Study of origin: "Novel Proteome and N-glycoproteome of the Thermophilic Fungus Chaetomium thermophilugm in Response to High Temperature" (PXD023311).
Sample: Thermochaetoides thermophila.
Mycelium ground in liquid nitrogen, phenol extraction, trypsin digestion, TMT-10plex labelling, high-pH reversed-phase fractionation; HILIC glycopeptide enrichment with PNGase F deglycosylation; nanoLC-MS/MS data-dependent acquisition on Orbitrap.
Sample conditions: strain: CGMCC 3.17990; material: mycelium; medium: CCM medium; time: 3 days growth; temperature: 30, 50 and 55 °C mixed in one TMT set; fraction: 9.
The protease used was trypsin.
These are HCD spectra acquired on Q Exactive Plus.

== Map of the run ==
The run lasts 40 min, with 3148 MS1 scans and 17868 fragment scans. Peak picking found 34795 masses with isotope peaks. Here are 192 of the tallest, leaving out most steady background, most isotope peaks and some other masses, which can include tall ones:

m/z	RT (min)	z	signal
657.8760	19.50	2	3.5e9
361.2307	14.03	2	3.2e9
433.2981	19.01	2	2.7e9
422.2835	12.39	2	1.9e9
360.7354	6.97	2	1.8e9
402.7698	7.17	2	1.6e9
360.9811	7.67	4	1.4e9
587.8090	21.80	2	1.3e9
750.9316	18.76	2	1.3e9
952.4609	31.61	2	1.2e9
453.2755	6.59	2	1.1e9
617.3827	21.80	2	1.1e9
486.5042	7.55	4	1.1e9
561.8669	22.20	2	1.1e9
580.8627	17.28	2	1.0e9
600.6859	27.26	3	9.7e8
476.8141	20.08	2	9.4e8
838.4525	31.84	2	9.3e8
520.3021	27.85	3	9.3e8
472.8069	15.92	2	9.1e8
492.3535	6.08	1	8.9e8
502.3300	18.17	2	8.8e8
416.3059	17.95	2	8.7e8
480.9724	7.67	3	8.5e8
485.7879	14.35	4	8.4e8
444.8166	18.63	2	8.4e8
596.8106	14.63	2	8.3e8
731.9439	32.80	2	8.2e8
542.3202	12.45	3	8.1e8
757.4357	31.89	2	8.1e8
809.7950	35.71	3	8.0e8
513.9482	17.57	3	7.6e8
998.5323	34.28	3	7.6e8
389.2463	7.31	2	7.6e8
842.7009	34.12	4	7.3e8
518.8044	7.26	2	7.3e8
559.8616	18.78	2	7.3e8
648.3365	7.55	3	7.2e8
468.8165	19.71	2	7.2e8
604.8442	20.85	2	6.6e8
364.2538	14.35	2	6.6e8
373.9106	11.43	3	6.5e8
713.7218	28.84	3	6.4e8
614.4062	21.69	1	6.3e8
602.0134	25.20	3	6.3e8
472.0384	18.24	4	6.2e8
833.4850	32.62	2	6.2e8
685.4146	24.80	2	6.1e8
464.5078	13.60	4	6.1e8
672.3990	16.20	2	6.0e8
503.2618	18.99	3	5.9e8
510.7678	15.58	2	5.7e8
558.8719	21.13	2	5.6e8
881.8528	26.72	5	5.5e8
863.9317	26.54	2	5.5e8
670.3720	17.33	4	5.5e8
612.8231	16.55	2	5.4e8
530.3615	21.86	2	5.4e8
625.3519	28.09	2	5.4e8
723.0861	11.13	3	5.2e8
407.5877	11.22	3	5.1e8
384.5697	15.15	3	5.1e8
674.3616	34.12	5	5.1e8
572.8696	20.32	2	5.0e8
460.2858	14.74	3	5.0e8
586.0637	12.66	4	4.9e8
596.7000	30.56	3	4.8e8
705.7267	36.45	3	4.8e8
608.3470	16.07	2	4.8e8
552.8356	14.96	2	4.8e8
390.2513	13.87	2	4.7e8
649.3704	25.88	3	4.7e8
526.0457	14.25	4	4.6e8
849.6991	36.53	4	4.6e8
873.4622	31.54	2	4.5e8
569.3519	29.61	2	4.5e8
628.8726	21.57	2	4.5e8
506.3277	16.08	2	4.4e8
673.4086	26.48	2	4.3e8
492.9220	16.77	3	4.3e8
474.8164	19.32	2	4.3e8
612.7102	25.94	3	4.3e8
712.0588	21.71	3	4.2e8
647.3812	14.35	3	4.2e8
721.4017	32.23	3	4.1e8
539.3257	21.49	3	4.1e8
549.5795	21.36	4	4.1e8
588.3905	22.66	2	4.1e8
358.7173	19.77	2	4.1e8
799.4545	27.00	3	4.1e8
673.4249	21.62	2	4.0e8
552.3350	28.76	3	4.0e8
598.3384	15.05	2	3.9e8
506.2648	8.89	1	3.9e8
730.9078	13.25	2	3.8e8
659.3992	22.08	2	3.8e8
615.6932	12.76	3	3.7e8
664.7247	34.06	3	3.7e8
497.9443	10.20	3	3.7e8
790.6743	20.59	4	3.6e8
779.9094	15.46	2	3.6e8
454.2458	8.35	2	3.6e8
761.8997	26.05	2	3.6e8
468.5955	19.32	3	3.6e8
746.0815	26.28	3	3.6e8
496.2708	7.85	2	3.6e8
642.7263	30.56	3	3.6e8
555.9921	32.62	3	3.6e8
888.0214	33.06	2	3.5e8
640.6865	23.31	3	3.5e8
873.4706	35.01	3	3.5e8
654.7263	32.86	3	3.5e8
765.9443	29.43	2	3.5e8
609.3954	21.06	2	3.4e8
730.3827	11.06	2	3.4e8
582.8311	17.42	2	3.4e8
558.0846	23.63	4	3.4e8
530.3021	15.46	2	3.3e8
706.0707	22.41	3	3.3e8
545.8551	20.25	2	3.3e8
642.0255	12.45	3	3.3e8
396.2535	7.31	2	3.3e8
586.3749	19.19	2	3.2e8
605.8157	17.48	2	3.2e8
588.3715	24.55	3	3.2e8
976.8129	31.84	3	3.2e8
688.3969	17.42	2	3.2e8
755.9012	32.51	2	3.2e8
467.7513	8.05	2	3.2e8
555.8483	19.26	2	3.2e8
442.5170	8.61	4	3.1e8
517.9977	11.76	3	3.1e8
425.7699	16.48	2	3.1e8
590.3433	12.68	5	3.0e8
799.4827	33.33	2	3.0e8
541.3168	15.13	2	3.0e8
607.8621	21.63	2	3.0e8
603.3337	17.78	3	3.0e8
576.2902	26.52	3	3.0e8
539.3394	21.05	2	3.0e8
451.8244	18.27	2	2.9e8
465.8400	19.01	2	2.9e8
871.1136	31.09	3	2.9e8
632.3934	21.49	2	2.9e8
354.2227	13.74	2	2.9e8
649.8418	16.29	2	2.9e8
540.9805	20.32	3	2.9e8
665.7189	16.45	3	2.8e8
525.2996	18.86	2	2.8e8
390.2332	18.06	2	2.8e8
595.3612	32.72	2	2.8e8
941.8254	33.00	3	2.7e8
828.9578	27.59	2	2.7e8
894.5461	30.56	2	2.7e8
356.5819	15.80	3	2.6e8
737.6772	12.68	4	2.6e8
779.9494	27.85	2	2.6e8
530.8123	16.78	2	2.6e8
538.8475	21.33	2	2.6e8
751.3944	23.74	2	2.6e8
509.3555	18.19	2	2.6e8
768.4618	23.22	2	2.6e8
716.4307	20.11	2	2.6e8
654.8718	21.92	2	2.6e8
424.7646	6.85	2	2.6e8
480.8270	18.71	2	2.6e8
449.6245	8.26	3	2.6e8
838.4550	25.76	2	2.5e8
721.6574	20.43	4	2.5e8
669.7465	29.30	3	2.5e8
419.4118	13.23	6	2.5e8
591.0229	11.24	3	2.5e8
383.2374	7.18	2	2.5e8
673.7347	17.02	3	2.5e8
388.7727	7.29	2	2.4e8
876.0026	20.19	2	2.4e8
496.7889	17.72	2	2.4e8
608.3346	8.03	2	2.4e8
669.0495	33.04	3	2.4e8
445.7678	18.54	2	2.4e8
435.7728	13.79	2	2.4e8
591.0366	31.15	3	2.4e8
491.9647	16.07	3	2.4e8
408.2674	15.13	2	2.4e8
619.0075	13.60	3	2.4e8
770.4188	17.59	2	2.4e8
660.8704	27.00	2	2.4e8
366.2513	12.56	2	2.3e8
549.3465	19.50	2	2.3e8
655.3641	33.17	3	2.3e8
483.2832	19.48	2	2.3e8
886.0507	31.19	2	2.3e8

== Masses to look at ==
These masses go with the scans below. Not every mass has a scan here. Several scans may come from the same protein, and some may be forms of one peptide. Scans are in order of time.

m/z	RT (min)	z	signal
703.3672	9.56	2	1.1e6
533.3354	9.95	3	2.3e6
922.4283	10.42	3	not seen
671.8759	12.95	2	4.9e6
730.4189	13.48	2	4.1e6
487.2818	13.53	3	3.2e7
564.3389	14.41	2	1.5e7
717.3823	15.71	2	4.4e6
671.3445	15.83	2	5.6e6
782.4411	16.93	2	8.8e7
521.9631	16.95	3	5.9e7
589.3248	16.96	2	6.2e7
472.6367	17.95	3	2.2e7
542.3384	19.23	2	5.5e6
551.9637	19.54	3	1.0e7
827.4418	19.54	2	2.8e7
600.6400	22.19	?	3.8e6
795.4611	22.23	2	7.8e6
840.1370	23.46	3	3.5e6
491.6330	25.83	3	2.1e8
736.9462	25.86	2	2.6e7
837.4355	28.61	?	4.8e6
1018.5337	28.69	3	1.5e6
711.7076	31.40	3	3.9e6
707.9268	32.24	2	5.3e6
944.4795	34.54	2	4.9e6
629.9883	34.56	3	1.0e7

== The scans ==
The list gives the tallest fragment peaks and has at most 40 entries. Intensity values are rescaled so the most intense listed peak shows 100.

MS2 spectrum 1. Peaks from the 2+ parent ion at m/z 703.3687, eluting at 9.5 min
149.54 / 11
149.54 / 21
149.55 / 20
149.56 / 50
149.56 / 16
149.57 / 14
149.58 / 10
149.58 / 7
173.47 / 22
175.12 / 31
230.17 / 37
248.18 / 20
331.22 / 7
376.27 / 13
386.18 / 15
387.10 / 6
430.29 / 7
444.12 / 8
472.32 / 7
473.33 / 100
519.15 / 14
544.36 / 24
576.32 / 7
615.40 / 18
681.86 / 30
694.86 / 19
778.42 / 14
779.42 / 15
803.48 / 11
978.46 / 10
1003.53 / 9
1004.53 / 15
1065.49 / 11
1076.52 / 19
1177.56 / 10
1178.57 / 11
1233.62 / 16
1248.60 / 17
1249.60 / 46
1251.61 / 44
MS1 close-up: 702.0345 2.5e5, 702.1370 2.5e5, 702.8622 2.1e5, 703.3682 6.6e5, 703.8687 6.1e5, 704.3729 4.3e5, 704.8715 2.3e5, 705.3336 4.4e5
Leading candidate: [+229.1629]-TSSATTPQPMR
Confidence: very likely, 90%
Runners-up: -
Protein: Putative leucine-rich protein (CTHT_0044910, G0S984, Chaetomium thermophilum)
Assignments:
175.12	y1
230.17	whole tag
331.22	b1
386.18	y3-17
576.32	b4
694.86	precursor-17(2+)
778.42	b6
1003.53	b8

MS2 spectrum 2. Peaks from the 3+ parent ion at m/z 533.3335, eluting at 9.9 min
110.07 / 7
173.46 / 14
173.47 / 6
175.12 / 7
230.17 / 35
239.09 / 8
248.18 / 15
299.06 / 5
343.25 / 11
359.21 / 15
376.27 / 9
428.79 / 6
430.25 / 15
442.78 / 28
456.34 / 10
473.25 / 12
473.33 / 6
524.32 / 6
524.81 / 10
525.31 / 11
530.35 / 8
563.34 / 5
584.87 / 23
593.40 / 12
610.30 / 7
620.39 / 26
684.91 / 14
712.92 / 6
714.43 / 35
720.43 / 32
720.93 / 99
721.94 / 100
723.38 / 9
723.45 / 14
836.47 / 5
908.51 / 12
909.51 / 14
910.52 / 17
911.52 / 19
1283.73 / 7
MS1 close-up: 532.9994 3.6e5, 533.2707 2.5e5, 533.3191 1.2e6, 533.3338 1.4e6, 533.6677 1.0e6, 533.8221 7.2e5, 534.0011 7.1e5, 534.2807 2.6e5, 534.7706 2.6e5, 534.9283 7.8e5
Leading candidate: [+229.1629]-EAPK[+229.1629]PSGPK[+229.1629]
Confidence: near certain, 99%
Runners-up: -
Protein: Uncharacterized protein (CTHT_0009310, G0S0A3, Chaetomium thermophilum)
Assignments:
230.17	whole tag
359.21	b1
376.27	y1
430.25	b2
442.78	b4(2+)
473.33	y2
530.35	y3
563.34	b7(2+)
584.87	y7(2+)
620.39	y8(2+)
714.43	y5

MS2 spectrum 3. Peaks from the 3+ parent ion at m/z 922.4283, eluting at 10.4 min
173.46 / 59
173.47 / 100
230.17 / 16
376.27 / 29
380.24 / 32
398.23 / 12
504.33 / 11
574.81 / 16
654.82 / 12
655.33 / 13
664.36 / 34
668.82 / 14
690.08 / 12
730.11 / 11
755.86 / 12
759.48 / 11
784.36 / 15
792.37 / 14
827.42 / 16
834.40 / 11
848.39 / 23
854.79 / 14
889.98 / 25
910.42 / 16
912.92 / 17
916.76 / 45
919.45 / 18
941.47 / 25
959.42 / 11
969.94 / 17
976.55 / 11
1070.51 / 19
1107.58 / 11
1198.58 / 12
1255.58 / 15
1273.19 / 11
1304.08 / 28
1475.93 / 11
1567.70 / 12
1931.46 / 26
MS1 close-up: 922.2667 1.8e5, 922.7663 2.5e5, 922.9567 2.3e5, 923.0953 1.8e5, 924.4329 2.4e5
Leading candidate: [+229.1629]-K[+229.1629]GDC[+57.0215]EQC[+57.0215]SSGQENYC[+57.0215]QK[+229.1629]
Confidence: near certain, 99%
Runners-up: -
Protein: alcohol dehydrogenase (NADP(+)) (CTHT_0000590, G0RYU3, Chaetomium thermophilum)
Assignments:
230.17	whole tag
376.27	y1
380.24	b3(2+)
504.33	y2
664.36	y3
668.82	b7(2+)
755.86	b9(2+)
759.48	b3
784.36	b10(2+)
827.42	y4
848.39	b11(2+)
912.92	b12(2+)
916.76	precursor-17(3+)
941.47	y5
969.94	b13(2+)
1070.51	y6
1198.58	y7
1255.58	y8
1567.70	b10

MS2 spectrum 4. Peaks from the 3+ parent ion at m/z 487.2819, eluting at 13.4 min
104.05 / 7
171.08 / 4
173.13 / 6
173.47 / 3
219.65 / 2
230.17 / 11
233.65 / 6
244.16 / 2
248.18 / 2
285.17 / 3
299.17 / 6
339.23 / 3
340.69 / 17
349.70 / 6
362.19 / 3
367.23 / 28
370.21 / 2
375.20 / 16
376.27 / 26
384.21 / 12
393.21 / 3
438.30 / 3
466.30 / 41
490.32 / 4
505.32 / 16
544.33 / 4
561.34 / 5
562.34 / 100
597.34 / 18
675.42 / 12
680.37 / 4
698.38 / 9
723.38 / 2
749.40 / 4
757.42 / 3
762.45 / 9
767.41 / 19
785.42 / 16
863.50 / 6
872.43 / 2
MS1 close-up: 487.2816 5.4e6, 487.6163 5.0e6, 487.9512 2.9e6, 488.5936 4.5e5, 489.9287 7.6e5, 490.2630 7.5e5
Leading candidate: [+229.1629]-HVMTSIGEK[+229.1629]
Confidence: near certain, 99%
Runners-up: -
Protein: Calmodulin (CTHT_0067840, G0SGW8, Chaetomium thermophilum)
Assignments:
104.05	immonium M
230.17	whole tag
233.65	b2(2+)
244.16	y2-18(2+)
299.17	b3(2+)
339.23	a1
340.69	b4-18(2+)
349.70	b4(2+)
367.23	b1
376.27	y1
384.21	b5-18(2+)
393.21	b5(2+)
438.30	a2
466.30	b2
505.32	y2
544.33	y3-18
562.34	y3
597.34	b3
675.42	y4
680.37	b4-18
698.38	b4
757.42	a5
762.45	y5
767.41	b5-18
785.42	b5
863.50	y6

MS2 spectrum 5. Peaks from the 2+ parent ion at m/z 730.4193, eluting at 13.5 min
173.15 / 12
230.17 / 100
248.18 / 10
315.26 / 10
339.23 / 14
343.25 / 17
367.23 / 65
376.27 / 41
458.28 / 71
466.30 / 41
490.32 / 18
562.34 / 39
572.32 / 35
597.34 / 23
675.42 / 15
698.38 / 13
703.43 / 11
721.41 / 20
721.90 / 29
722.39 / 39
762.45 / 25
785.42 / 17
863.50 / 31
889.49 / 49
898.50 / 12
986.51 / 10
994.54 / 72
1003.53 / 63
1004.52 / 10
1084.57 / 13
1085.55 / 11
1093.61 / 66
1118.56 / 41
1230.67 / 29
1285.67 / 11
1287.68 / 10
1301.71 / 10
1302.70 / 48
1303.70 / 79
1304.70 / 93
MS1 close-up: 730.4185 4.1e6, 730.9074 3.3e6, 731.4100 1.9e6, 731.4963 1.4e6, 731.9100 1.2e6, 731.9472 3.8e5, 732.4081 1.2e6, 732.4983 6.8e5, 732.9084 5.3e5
The same neutral mass as scan 4, at another charge and at about the same time. The peaks in common include scan 4's b3, b4, b5, y1, y3, y4, y5 and y6.
Leading candidate: [+229.1629]-HVMTSIGEK[+229.1629]
Confidence: near certain, 99%
Runners-up: -
Protein: Calmodulin (CTHT_0067840, G0SGW8, Chaetomium thermophilum)
Assignments:
230.17	whole tag
339.23	a1
367.23	b1
376.27	y1
466.30	b2
562.34	y3
597.34	b3
675.42	y4
698.38	b4
721.41	precursor-18(2+)
721.90	precursor-17(2+)
762.45	y5
785.42	b5
863.50	y6
898.50	b6
994.54	y7
1084.57	b8
1093.61	y8

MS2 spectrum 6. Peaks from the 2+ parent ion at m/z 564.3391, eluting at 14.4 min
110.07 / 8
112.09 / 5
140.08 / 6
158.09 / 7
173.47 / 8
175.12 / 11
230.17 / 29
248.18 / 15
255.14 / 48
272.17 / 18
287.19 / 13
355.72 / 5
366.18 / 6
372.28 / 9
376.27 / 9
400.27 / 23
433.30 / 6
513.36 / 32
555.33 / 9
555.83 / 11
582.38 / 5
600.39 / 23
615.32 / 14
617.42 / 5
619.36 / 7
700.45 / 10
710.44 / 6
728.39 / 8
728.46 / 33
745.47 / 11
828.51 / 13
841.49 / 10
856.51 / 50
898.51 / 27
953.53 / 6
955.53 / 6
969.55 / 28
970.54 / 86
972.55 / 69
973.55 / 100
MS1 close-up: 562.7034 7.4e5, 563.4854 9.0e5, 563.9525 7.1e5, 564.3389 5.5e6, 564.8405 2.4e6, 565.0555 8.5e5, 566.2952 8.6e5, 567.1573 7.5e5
Leading candidate: [+229.1629]-GLLSQQPR
Confidence: near certain, 99%
Runners-up: -
Protein: Acyltransferase-like protein (CTHT_0068410, G0SH23, Chaetomium thermophilum)
Assignments:
112.09	immonium R-17
158.09	y1-17
175.12	y1
230.17	whole tag
255.14	y2-17
272.17	y2
287.19	b1
372.28	a2
400.27	b2
513.36	b3
555.33	precursor-18(2+)
555.83	precursor-17(2+)
582.38	b4-18
600.39	b4
615.32	y5
710.44	b5-18
828.51	a6
841.49	y7
856.51	b6

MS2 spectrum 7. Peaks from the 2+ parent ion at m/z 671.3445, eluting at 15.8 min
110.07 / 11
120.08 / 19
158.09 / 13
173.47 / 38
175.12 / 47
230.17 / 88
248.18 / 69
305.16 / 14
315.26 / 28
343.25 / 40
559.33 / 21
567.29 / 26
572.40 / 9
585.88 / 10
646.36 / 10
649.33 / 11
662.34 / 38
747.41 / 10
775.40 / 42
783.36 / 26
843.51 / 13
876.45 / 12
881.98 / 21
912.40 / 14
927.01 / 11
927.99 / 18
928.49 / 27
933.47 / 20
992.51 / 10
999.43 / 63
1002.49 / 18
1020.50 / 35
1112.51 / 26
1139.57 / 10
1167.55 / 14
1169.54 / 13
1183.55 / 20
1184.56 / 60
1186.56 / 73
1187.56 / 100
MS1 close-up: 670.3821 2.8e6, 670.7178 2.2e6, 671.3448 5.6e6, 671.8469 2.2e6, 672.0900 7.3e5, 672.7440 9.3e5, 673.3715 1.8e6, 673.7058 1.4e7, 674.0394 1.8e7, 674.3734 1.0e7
Leading candidate: [+229.1629]-LSESETGSFR
Confidence: near certain, 99%
Runners-up: -
Protein: N-acetyltransferase domain-containing protein (CTHT_0038470, G0S8L1, Chaetomium thermophilum)
Assignments:
120.08	immonium F
158.09	y1-17
175.12	y1
230.17	whole tag
305.16	y2-17
315.26	a1
343.25	b1
559.33	b3
567.29	y5
646.36	b4
662.34	precursor-18(2+)
747.41	a5
775.40	b5
783.36	y7
876.45	b6
912.40	y8
933.47	b7
992.51	a8
999.43	y9
1002.49	b8-18
1020.50	b8

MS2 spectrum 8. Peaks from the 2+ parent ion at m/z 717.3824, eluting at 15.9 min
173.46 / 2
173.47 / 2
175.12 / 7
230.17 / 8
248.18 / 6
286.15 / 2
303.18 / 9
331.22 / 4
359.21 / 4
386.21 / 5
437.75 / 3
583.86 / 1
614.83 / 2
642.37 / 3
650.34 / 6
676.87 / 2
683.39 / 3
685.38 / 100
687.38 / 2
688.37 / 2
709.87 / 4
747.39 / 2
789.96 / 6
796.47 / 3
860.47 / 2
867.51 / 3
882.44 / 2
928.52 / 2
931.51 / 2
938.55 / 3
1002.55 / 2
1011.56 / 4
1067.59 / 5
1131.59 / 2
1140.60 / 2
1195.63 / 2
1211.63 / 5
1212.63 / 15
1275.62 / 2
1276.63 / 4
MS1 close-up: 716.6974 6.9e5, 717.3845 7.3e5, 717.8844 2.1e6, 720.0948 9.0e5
Leading candidate: [+229.1629]-EM[+15.9949]LQLAAEQR
Confidence: near certain, 99%
Runners-up: -
Protein: alcohol dehydrogenase (NADP(+)) (CTHT_0000590, G0RYU3, Chaetomium thermophilum)
Assignments:
175.12	y1
230.17	whole tag
286.15	y2-17
303.18	y2
331.22	a1
359.21	b1
683.39	b4-64
685.38	precursor-64(2+)
687.38	y6
747.39	b4
796.47	b5-64
860.47	b5
867.51	b6-64
928.52	y8
931.51	b6
938.55	b7-64
1002.55	b7
1011.56	y9-64
1067.59	b8-64
1131.59	b8

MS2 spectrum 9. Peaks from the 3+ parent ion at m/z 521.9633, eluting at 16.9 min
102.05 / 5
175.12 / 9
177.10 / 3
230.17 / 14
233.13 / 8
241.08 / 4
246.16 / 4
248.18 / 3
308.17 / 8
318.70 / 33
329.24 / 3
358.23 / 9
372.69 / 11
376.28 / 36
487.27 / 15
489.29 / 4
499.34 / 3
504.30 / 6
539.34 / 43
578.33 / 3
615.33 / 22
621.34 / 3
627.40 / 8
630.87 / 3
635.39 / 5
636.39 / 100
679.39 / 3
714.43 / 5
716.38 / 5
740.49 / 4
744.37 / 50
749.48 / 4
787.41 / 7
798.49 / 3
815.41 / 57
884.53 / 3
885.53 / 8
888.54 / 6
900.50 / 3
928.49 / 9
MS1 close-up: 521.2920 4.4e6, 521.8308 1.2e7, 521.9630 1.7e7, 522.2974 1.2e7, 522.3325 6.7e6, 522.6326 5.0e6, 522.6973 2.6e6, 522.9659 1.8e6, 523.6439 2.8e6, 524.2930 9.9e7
Leading candidate: [+229.1629]-QEQEALPYK[+229.1629]
Confidence: near certain, 99%
Runners-up: -
Protein: Nuclear movement protein nudC (CTHT_0060780, G0SF47, Chaetomium thermophilum)
Assignments:
102.05	immonium E
230.17	whole tag
318.70	y3(2+)
358.23	b1
376.28	y1
487.27	b2
539.34	y2
615.33	b3
636.39	y3
716.38	a4
744.37	b4
749.48	y4
787.41	a5
815.41	b5
900.50	a6
928.49	b6

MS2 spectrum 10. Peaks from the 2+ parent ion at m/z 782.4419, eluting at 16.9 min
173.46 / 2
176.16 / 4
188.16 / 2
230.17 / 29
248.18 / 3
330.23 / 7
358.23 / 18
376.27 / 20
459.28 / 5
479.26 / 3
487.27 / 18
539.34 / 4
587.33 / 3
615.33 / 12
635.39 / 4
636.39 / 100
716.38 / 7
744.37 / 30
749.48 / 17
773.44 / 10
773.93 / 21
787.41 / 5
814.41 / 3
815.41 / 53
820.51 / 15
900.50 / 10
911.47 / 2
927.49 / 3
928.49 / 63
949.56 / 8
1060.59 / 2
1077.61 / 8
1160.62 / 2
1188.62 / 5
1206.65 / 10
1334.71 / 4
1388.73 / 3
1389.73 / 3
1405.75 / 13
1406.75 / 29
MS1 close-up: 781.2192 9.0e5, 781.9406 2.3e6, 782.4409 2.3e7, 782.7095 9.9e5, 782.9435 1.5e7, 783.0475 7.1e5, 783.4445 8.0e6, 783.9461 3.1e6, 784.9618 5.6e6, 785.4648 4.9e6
Same neutral mass as scan 9, at another charge and at about the same time. Recurring here: scan 9's b3, b4, b5, b6, y1, y2, y3 and y4.
Leading candidate: [+229.1629]-QEQEALPYK[+229.1629]
Confidence: near certain, 99%
Runners-up: -
Protein: Nuclear movement protein nudC (CTHT_0060780, G0SF47, Chaetomium thermophilum)
Assignments:
230.17	whole tag
330.23	a1
358.23	b1
376.27	y1
459.28	a2
487.27	b2
539.34	y2
587.33	a3
615.33	b3
636.39	y3
716.38	a4
744.37	b4
749.48	y4
773.44	precursor-18(2+)
773.93	precursor-17(2+)
787.41	a5
815.41	b5
820.51	y5
900.50	a6
911.47	b6-17
928.49	b6
949.56	y6
1060.59	y7-17
1077.61	y7
1160.62	a8
1188.62	b8
1206.65	y8

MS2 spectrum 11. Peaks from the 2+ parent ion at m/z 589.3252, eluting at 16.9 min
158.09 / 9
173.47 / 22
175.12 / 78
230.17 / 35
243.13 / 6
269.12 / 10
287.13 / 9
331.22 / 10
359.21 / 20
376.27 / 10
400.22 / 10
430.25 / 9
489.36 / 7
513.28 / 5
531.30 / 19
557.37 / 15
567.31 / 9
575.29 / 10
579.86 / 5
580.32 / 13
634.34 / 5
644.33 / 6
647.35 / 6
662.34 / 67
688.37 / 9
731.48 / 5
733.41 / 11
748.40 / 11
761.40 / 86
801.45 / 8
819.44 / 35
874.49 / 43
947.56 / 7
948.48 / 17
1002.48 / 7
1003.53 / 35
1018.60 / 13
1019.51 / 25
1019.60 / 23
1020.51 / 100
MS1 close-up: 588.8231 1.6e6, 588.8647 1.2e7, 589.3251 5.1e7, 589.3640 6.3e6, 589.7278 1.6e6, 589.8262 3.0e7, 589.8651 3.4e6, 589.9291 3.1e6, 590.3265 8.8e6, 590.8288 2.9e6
Leading candidate: [+229.1629]-EATMVLER
Confidence: near certain, 99%
Runners-up: -
Protein: T-complex protein 1 subunit alpha (CTHT_0036130, G0S7A2, Chaetomium thermophilum)
Assignments:
158.09	y1-17
175.12	y1
230.17	whole tag
243.13	internal LE
287.13	y2-17
331.22	a1
359.21	b1
400.22	y3-17
430.25	b2
513.28	b3-18
531.30	b3
580.32	precursor-18(2+)
634.34	a4
644.33	b4-18
647.35	y5
662.34	b4
733.41	a5
748.40	y6
761.40	b5
819.44	y7
874.49	b6
1003.53	b7

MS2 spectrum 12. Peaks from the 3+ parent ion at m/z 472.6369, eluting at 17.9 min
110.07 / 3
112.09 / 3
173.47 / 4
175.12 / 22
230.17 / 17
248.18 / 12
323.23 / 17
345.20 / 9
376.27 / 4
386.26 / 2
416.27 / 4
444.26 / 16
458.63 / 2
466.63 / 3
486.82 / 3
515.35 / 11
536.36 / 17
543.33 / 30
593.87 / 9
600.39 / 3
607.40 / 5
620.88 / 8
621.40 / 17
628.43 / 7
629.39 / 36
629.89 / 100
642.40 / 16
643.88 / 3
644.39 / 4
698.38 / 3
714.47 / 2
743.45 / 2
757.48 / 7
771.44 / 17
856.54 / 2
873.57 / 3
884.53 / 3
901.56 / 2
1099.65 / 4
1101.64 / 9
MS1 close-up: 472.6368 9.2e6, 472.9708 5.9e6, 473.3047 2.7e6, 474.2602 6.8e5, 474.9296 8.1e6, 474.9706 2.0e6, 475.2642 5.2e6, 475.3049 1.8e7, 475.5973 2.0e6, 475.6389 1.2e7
Leading candidate: [+229.1629]-DVVVELK[+229.1629]R
Confidence: near certain, 99%
Runners-up: -
Protein: Nuclear movement protein nudC (CTHT_0060780, G0SF47, Chaetomium thermophilum)
Assignments:
112.09	immonium R-17
175.12	y1
230.17	whole tag
323.23	y3(2+)
345.20	b1
416.27	a2
444.26	b2
466.63	precursor-18(3+)
486.82	y6(2+)
536.36	y7(2+)
543.33	b3
600.39	internal ELK[+229.1629]
621.40	b7(2+)
628.43	y3-17
642.40	b4
743.45	a5
757.48	y4-17
771.44	b5
856.54	y5-17
873.57	y5
884.53	b6

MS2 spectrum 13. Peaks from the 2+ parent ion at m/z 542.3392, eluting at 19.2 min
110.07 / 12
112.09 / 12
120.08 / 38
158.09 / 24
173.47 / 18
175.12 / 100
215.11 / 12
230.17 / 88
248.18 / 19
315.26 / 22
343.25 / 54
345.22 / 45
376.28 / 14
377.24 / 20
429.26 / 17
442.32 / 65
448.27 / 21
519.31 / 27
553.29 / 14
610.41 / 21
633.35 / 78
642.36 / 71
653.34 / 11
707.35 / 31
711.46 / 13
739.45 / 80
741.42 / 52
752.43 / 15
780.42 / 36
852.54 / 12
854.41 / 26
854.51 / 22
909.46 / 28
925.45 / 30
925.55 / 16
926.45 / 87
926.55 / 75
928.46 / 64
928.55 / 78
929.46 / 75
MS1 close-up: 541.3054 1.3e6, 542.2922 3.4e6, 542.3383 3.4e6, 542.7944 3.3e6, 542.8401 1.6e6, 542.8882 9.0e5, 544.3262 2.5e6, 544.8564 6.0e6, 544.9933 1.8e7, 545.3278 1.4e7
Leading candidate: [+229.1629]-IVPAEIGR
Confidence: near certain, 99%
Runners-up: -
Protein: Putative leucine-rich protein (CTHT_0044910, G0S984, Chaetomium thermophilum)
Assignments:
112.09	immonium R-17
158.09	y1-17
175.12	y1
215.11	y2-17
230.17	whole tag
315.26	a1
343.25	b1
345.22	y3
442.32	b2
610.41	b4
642.36	y6
711.46	a5
739.45	b5
741.42	y7
852.54	b6
Likely interfering peptide: [+229.1629]-FAANFER [z=2] - b2 448.27, b3 519.31, b4 633.35, y6 707.35, b5 780.42, b6 909.46

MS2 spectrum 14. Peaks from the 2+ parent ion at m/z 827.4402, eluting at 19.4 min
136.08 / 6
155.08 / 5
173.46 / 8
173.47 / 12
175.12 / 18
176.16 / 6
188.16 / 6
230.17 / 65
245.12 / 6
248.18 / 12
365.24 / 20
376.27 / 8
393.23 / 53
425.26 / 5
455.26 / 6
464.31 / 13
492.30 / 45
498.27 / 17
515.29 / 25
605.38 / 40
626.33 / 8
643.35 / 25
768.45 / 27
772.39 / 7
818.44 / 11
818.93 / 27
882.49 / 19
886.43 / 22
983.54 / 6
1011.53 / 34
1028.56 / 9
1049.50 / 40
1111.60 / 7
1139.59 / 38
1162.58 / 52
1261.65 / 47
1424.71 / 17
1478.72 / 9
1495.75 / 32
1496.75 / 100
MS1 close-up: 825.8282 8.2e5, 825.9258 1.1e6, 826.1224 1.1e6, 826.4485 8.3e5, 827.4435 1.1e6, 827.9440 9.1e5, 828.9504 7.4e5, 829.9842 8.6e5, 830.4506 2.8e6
Leading candidate: [+229.1629]-YVLYNEQPGVSR
Confidence: near certain, 99%
Runners-up: -
Protein: alcohol dehydrogenase (NADP(+)) (CTHT_0000590, G0RYU3, Chaetomium thermophilum)
Assignments:
136.08	immonium Y
155.08	internal PG
175.12	y1
230.17	whole tag
245.12	y2-17
365.24	a1
393.23	b1
464.31	a2
492.30	b2
498.27	y5-17
515.29	y5
605.38	b3
626.33	y6-17
643.35	y6
768.45	b4
772.39	y7
818.44	precursor-18(2+)
818.93	precursor-17(2+)
882.49	b5
886.43	y8
983.54	a6
1011.53	b6
1049.50	y9
1111.60	a7
1139.59	b7
1162.58	y10
1261.65	y11

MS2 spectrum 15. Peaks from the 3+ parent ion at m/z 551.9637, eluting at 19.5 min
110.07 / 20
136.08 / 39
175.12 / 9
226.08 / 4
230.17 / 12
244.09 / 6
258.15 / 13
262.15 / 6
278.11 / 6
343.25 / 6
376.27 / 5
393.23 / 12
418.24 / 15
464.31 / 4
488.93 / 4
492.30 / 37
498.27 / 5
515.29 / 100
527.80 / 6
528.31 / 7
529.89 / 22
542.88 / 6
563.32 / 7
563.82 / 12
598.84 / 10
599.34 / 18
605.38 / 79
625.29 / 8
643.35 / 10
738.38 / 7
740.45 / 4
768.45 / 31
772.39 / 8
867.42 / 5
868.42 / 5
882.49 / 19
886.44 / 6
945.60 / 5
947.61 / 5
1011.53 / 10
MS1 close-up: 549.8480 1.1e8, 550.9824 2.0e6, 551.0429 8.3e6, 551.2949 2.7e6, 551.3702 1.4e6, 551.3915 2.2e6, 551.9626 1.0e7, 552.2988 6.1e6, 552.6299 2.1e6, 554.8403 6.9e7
The same neutral mass as scan 14, in a different charge state and at about the same time. Shared peaks include scan 14's b4, b5, b6, y1, y5, y6, y7 and y8.
Leading candidate: [+229.1629]-YVLYNEQPGVSR
Confidence: near certain, 99%
Runners-up: -
Protein: alcohol dehydrogenase (NADP(+)) (CTHT_0000590, G0RYU3, Chaetomium thermophilum)
Assignments:
136.08	immonium Y
175.12	y1
226.08	internal NE-18
230.17	whole tag
244.09	internal NE
258.15	y5(2+)
262.15	y2
278.11	internal YN
393.23	b1
418.24	y4
464.31	a2
492.30	b2
498.27	y5-17
515.29	y5
605.38	b3
643.35	y6
740.45	a4
768.45	b4
772.39	y7
868.42	y8-18
882.49	b5
886.44	y8
1011.53	b6

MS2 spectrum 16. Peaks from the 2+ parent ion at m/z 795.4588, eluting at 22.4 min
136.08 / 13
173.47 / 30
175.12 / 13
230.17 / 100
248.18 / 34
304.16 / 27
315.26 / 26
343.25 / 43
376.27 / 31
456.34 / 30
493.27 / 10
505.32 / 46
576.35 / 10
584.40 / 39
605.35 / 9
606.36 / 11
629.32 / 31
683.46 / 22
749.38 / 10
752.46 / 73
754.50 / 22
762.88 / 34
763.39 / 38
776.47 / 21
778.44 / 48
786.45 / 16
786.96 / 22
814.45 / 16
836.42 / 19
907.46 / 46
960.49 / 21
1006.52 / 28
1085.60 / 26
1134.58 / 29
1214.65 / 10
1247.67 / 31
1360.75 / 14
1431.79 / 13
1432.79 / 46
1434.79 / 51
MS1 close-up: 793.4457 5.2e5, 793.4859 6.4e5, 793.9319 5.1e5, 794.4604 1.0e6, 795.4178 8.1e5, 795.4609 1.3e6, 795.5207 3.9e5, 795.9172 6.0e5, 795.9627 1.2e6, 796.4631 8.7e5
Leading candidate: [+229.1629]-LLNEN[+0.9840]GITEK[+229.1629]
Confidence: very likely, 95%
Runners-up: -
Protein: non-specific serine/threonine protein kinase (CTHT_0044110, G0S907, Chaetomium thermophilum)
Assignments:
230.17	whole tag
315.26	a1
343.25	b1
376.27	y1
456.34	b2
505.32	y2
606.36	y3
776.47	y5
786.45	precursor-18(2+)
786.96	precursor-17(2+)
814.45	b5
1085.60	b8
1134.58	y8
1214.65	b9
1247.67	y9

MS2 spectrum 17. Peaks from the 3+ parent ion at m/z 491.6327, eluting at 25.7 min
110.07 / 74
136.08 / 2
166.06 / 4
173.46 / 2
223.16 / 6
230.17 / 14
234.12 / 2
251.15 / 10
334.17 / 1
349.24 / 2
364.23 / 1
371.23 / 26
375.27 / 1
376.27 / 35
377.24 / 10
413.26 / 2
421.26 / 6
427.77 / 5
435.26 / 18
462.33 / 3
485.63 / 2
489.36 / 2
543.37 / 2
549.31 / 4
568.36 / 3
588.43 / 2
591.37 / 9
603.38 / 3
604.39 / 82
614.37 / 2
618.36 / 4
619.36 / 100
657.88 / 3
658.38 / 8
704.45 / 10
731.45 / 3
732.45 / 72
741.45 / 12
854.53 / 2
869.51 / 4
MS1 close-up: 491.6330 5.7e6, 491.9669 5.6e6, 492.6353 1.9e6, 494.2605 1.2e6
Leading candidate: [+229.1629]-FIEIHLDK[+229.1629]
Confidence: near certain, 99%
Runners-up: -
Protein: Nuclear movement protein nudC (CTHT_0060780, G0SF47, Chaetomium thermophilum)
Assignments:
110.07	immonium H
223.16	internal IH-28
230.17	whole tag
251.15	internal IH
349.24	a1
364.23	internal IHL
371.23	y4(2+)
376.27	y1
377.24	b1
427.77	y5(2+)
435.26	b5(2+)
462.33	a2
485.63	precursor-18(3+)
549.31	b7(2+)
591.37	a3
604.39	y3
619.36	b3
704.45	a4
732.45	b4
741.45	y4
854.53	y5
869.51	b5

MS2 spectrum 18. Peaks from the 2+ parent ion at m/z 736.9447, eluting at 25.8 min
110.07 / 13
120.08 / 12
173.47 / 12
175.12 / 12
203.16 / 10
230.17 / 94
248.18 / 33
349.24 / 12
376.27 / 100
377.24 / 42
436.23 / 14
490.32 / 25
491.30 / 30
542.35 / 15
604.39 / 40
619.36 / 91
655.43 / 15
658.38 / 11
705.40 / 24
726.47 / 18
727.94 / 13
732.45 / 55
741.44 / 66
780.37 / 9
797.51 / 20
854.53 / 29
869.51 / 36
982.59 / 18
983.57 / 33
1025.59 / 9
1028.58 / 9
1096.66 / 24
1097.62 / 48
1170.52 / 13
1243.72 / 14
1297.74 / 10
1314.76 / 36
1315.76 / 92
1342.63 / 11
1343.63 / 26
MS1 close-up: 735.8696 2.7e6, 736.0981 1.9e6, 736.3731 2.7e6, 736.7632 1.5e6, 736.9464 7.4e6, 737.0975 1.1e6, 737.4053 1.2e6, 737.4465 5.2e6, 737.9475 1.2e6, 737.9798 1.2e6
The same neutral mass as scan 17, at another charge and at about the same time. The peaks in common include scan 17's b1, b3, b4, b5, y1, y3, y4 and y5.
Leading candidate: [+229.1629]-FIEIHLDK[+229.1629]
Confidence: near certain, 99%
Runners-up: -
Protein: Nuclear movement protein nudC (CTHT_0060780, G0SF47, Chaetomium thermophilum)
Assignments:
110.07	immonium H
120.08	immonium F
230.17	whole tag
349.24	a1
376.27	y1
377.24	b1
490.32	b2
491.30	y2
604.39	y3
619.36	b3
727.94	precursor-18(2+)
732.45	b4
741.44	y4
854.53	y5
869.51	b5
982.59	b6
983.57	y6
1096.66	y7
1097.62	b7

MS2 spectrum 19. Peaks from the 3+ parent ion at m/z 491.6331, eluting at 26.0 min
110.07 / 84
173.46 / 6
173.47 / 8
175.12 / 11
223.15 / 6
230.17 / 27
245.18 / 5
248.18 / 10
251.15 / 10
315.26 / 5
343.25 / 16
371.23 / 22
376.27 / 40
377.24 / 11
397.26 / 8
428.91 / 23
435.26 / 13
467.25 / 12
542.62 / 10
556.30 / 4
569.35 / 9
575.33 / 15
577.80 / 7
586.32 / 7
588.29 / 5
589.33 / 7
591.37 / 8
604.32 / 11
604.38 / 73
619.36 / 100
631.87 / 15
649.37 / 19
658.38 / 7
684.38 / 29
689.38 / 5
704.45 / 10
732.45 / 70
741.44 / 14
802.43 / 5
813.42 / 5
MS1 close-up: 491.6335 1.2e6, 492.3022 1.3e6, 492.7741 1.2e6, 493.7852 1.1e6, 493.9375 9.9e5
The same precursor as scan 17 and at about the same time. Recurring here: that scan's b1, b3, b4, b5(2+), y1, y3, y4 and y4(2+).
Leading candidate: [+229.1629]-FIEIHLDK[+229.1629]
Confidence: near certain, 99%
Runners-up: -
Protein: Nuclear movement protein nudC (CTHT_0060780, G0SF47, Chaetomium thermophilum)
Assignments:
110.07	immonium H
223.15	internal IH-28
230.17	whole tag
251.15	internal IH
371.23	y4(2+)
376.27	y1
377.24	b1
435.26	b5(2+)
591.37	a3
604.38	y3
619.36	b3
704.45	a4
732.45	b4
741.44	y4

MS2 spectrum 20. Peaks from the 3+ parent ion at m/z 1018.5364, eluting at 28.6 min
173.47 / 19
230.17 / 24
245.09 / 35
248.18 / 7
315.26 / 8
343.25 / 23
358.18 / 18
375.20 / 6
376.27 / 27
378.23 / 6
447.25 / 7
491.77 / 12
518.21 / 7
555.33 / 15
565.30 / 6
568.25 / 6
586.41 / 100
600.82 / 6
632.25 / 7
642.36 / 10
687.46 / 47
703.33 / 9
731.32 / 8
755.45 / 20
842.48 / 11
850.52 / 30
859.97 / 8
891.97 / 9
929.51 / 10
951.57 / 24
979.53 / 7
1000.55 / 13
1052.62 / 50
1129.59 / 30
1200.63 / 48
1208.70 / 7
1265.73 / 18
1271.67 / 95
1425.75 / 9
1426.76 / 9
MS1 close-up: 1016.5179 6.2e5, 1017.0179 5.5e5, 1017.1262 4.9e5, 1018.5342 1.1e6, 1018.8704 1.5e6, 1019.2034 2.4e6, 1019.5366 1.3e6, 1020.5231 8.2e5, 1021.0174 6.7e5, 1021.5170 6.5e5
Leading candidate: [+229.1629]-IPDSISSAEAAPM[+15.9949]LC[+57.0215]GGVTTYTPLK[+229.1629]
Confidence: near certain, 99%
Runners-up: -
Protein: alcohol dehydrogenase (NADP(+)) (CTHT_0000590, G0RYU3, Chaetomium thermophilum)
Assignments:
230.17	whole tag
245.09	internal PM[+15.9949]
315.26	a1
343.25	b1
358.18	internal PM[+15.9949]L
376.27	y1
518.21	internal PM[+15.9949]LC[+57.0215]
555.33	b3
586.41	y3
632.25	internal PM[+15.9949]LC[+57.0215]GG
642.36	b4
687.46	y4
755.45	b5
842.48	b6
850.52	y5
859.97	y14-64(2+)
891.97	y14(2+)
929.51	b7
951.57	y6
1000.55	b8
1052.62	y7
1129.59	b9
1200.63	b10
1208.70	y9
1265.73	y10
1271.67	b11
1425.75	y11
1426.76	y11 M+1

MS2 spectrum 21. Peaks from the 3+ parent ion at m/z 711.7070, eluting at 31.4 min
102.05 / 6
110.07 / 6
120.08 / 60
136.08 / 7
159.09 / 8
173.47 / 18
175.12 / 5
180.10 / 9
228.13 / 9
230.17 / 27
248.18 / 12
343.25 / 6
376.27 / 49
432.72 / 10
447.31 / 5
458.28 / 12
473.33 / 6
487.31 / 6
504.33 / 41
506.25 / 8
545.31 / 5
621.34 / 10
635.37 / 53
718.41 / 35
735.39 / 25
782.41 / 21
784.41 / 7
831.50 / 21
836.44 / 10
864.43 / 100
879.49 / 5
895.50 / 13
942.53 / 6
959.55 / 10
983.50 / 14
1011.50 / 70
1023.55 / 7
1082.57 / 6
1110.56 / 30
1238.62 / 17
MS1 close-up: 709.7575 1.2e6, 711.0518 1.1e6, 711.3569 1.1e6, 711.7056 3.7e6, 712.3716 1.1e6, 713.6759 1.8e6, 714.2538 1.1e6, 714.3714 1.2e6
Leading candidate: [+229.1629]-IDYNEFVQLM[+15.9949]MQK[+229.1629]
Confidence: near certain, 98%
Runners-up: -
Protein: Calmodulin (CTHT_0067840, G0SGW8, Chaetomium thermophilum)
Assignments:
102.05	immonium E
120.08	immonium F
136.08	immonium Y
228.13	internal VQ
230.17	whole tag
343.25	b1
376.27	y1
458.28	b2
487.31	y2-17
504.33	y2
621.34	b3
635.37	y3
718.41	y4-64
735.39	b4
782.41	y4
831.50	y5-64
836.44	a5
864.43	b5
895.50	y5
959.55	y6-64
983.50	a6
1011.50	b6
1023.55	y6
1082.57	a7
1110.56	b7
1238.62	b8

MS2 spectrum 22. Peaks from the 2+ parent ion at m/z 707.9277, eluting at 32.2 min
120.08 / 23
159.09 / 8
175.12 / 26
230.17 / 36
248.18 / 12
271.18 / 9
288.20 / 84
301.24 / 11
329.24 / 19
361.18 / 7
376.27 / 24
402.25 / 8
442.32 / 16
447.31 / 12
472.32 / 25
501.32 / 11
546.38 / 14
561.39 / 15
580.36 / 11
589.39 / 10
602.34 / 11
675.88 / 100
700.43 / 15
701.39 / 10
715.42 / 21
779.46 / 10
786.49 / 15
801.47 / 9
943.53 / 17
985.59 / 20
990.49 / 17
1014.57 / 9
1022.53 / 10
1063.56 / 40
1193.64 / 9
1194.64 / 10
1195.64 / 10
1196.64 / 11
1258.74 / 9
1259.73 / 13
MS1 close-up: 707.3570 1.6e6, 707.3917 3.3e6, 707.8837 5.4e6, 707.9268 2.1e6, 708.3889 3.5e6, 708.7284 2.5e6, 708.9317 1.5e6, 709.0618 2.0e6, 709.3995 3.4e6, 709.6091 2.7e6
Leading candidate: [+229.1629]-TAVVDIDALLR
Confidence: near certain, 99%
Runners-up: -
Protein: Putative pre-mRNA splicing protein (CTHT_0038140, G0S8A6, Chaetomium thermophilum)
Assignments:
175.12	y1
230.17	whole tag
271.18	y2-17
288.20	y2
402.25	b2
472.32	y4
501.32	b3
700.43	y6
715.42	b5
943.53	b7
1014.57	b8

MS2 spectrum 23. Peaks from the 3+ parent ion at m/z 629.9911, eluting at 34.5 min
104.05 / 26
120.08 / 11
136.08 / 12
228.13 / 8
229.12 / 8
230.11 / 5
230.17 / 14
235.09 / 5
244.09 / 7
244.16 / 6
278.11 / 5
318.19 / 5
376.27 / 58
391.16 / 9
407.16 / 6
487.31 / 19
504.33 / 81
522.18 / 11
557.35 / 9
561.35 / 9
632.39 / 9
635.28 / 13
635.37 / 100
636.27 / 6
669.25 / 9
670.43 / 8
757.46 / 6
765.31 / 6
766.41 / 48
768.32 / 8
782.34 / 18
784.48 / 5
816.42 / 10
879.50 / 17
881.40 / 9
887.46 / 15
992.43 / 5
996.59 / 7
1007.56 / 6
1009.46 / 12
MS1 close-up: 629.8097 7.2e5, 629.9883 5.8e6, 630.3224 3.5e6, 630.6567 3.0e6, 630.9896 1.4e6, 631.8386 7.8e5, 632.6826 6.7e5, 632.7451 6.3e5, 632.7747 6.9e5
Compared with scan 21, this peptide measures about 245.15 Da lighter. Shared peaks include scan 21's y1, y2 and y3.
Leading candidate: IDYNEFVQLMMQK[+229.1629]
Confidence: near certain, 99%
Runners-up: -
Protein: Calmodulin (CTHT_0067840, G0SGW8, Chaetomium thermophilum)
Assignments:
104.05	immonium M
120.08	immonium F
136.08	immonium Y
228.13	internal VQ
229.12	b2
230.17	whole tag
244.09	internal NE
244.16	y2-17(2+)
278.11	internal YN
318.19	y3(2+)
376.27	y1
391.16	internal NEF
407.16	internal YNE
487.31	y2-17
504.33	y2
522.18	internal DYNE
635.37	y3
765.31	b6-17
766.41	y4
782.34	b6
879.50	y5
881.40	b7
992.43	b8-17
1007.56	y6
1009.46	b8

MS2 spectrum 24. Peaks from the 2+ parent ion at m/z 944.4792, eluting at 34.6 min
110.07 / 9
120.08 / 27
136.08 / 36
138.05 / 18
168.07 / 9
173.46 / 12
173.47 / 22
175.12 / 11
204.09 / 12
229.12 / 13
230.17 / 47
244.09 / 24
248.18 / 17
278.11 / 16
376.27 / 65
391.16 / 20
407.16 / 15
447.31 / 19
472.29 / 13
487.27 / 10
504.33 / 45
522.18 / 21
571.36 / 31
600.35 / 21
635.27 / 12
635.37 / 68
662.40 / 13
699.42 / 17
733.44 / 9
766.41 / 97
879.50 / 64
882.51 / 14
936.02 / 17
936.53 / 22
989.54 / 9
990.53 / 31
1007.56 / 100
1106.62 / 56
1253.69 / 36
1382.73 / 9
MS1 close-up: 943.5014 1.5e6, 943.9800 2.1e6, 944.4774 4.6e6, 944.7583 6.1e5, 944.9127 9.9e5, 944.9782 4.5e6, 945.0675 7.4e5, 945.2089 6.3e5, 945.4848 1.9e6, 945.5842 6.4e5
Same neutral mass as scan 23, in a different charge state and at about the same time. The peaks in common include that scan's b2, y1, y2, y3, y4, y5 and y6.
Leading candidate: IDYNEFVQLMMQK[+229.1629]
Confidence: near certain, 99%
Runners-up: -
Protein: Calmodulin (CTHT_0067840, G0SGW8, Chaetomium thermophilum)
Assignments:
120.08	immonium F
136.08	immonium Y
229.12	b2
230.17	whole tag
244.09	internal NE
278.11	internal YN
376.27	y1
391.16	internal NEF
407.16	internal YNE
504.33	y2
522.18	internal DYNE
635.27	b5
635.37	y3
766.41	y4
879.50	y5
990.53	y6-17
1007.56	y6
1106.62	y7
1253.69	y8
1382.73	y9

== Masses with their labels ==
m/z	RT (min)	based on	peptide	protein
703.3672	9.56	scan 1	[+229.1629]-TSSATTPQPMR	Putative leucine-rich protein (G0S984)
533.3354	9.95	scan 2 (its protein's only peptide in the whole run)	[+229.1629]-EAPK[+229.1629]PSGPK[+229.1629]	Uncharacterized protein (G0S0A3) (rests on one peptide)
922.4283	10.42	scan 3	[+229.1629]-K[+229.1629]GDC[+57.0215]EQC[+57.0215]SSGQENYC[+57.0215]QK[+229.1629]	alcohol dehydrogenase (NADP(+)) (G0RYU3)
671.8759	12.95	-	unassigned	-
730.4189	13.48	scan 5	[+229.1629]-HVMTSIGEK[+229.1629]	Calmodulin (G0SGW8)
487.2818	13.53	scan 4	[+229.1629]-HVMTSIGEK[+229.1629]	Calmodulin (G0SGW8)
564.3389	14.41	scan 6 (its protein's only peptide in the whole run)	[+229.1629]-GLLSQQPR	Acyltransferase-like protein (G0SH23) (rests on one peptide)
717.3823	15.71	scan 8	[+229.1629]-EM[+15.9949]LQLAAEQR	alcohol dehydrogenase (NADP(+)) (G0RYU3)
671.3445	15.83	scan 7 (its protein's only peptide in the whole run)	[+229.1629]-LSESETGSFR	N-acetyltransferase domain-containing protein (G0S8L1) (rests on one peptide)
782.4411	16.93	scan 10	[+229.1629]-QEQEALPYK[+229.1629]	Nuclear movement protein nudC (G0SF47)
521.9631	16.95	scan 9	[+229.1629]-QEQEALPYK[+229.1629]	Nuclear movement protein nudC (G0SF47)
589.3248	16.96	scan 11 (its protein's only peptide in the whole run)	[+229.1629]-EATMVLER	T-complex protein 1 subunit alpha (G0S7A2) (rests on one peptide)
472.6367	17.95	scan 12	[+229.1629]-DVVVELK[+229.1629]R	Nuclear movement protein nudC (G0SF47)
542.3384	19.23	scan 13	[+229.1629]-IVPAEIGR	Putative leucine-rich protein (G0S984)
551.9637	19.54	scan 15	[+229.1629]-YVLYNEQPGVSR	alcohol dehydrogenase (NADP(+)) (G0RYU3)
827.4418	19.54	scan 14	[+229.1629]-YVLYNEQPGVSR	alcohol dehydrogenase (NADP(+)) (G0RYU3)
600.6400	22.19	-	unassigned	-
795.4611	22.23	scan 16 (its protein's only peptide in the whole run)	[+229.1629]-LLNEN[+0.9840]GITEK[+229.1629]	non-specific serine/threonine protein kinase (G0S907) (rests on one peptide)
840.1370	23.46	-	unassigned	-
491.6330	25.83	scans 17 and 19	[+229.1629]-FIEIHLDK[+229.1629]	Nuclear movement protein nudC (G0SF47)
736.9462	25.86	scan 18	[+229.1629]-FIEIHLDK[+229.1629]	Nuclear movement protein nudC (G0SF47)
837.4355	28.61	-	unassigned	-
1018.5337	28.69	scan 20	[+229.1629]-IPDSISSAEAAPM[+15.9949]LC[+57.0215]GGVTTYTPLK[+229.1629]	alcohol dehydrogenase (NADP(+)) (G0RYU3)
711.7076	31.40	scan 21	[+229.1629]-IDYNEFVQLM[+15.9949]MQK[+229.1629]	Calmodulin (G0SGW8)
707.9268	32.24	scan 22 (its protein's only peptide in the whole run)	[+229.1629]-TAVVDIDALLR	Putative pre-mRNA splicing protein (G0S8A6) (rests on one peptide)
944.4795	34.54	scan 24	IDYNEFVQLMMQK[+229.1629]	Calmodulin (G0SGW8)
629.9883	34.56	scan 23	IDYNEFVQLMMQK[+229.1629]	Calmodulin (G0SGW8)

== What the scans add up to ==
- Scans 1 and 13: 2 peptides of Putative leucine-rich protein (CTHT_0044910, G0S984, Chaetomium thermophilum). These scans cover residues 105-115 and 772-779 of its 1152 residues.
- Scans 3, 8, 14, 15 and 20: 4 peptides of alcohol dehydrogenase (NADP(+)) (CTHT_0000590, G0RYU3, Chaetomium thermophilum). These scans cover residues 106-122, 156-180, 317-326 and 355-366 of its 367 residues.
- Scans 4, 5, 21, 23 and 24: 2 peptides of Calmodulin (CTHT_0067840, G0SGW8, Chaetomium thermophilum). These scans cover residues 108-116 and 137-149 of its 149 residues.
- Scans 9, 10, 12, 17, 18 and 19: 3 peptides of Nuclear movement protein nudC (CTHT_0060780, G0SF47, Chaetomium thermophilum). These scans cover residues 43-51, 73-80 and 121-128 of its 212 residues.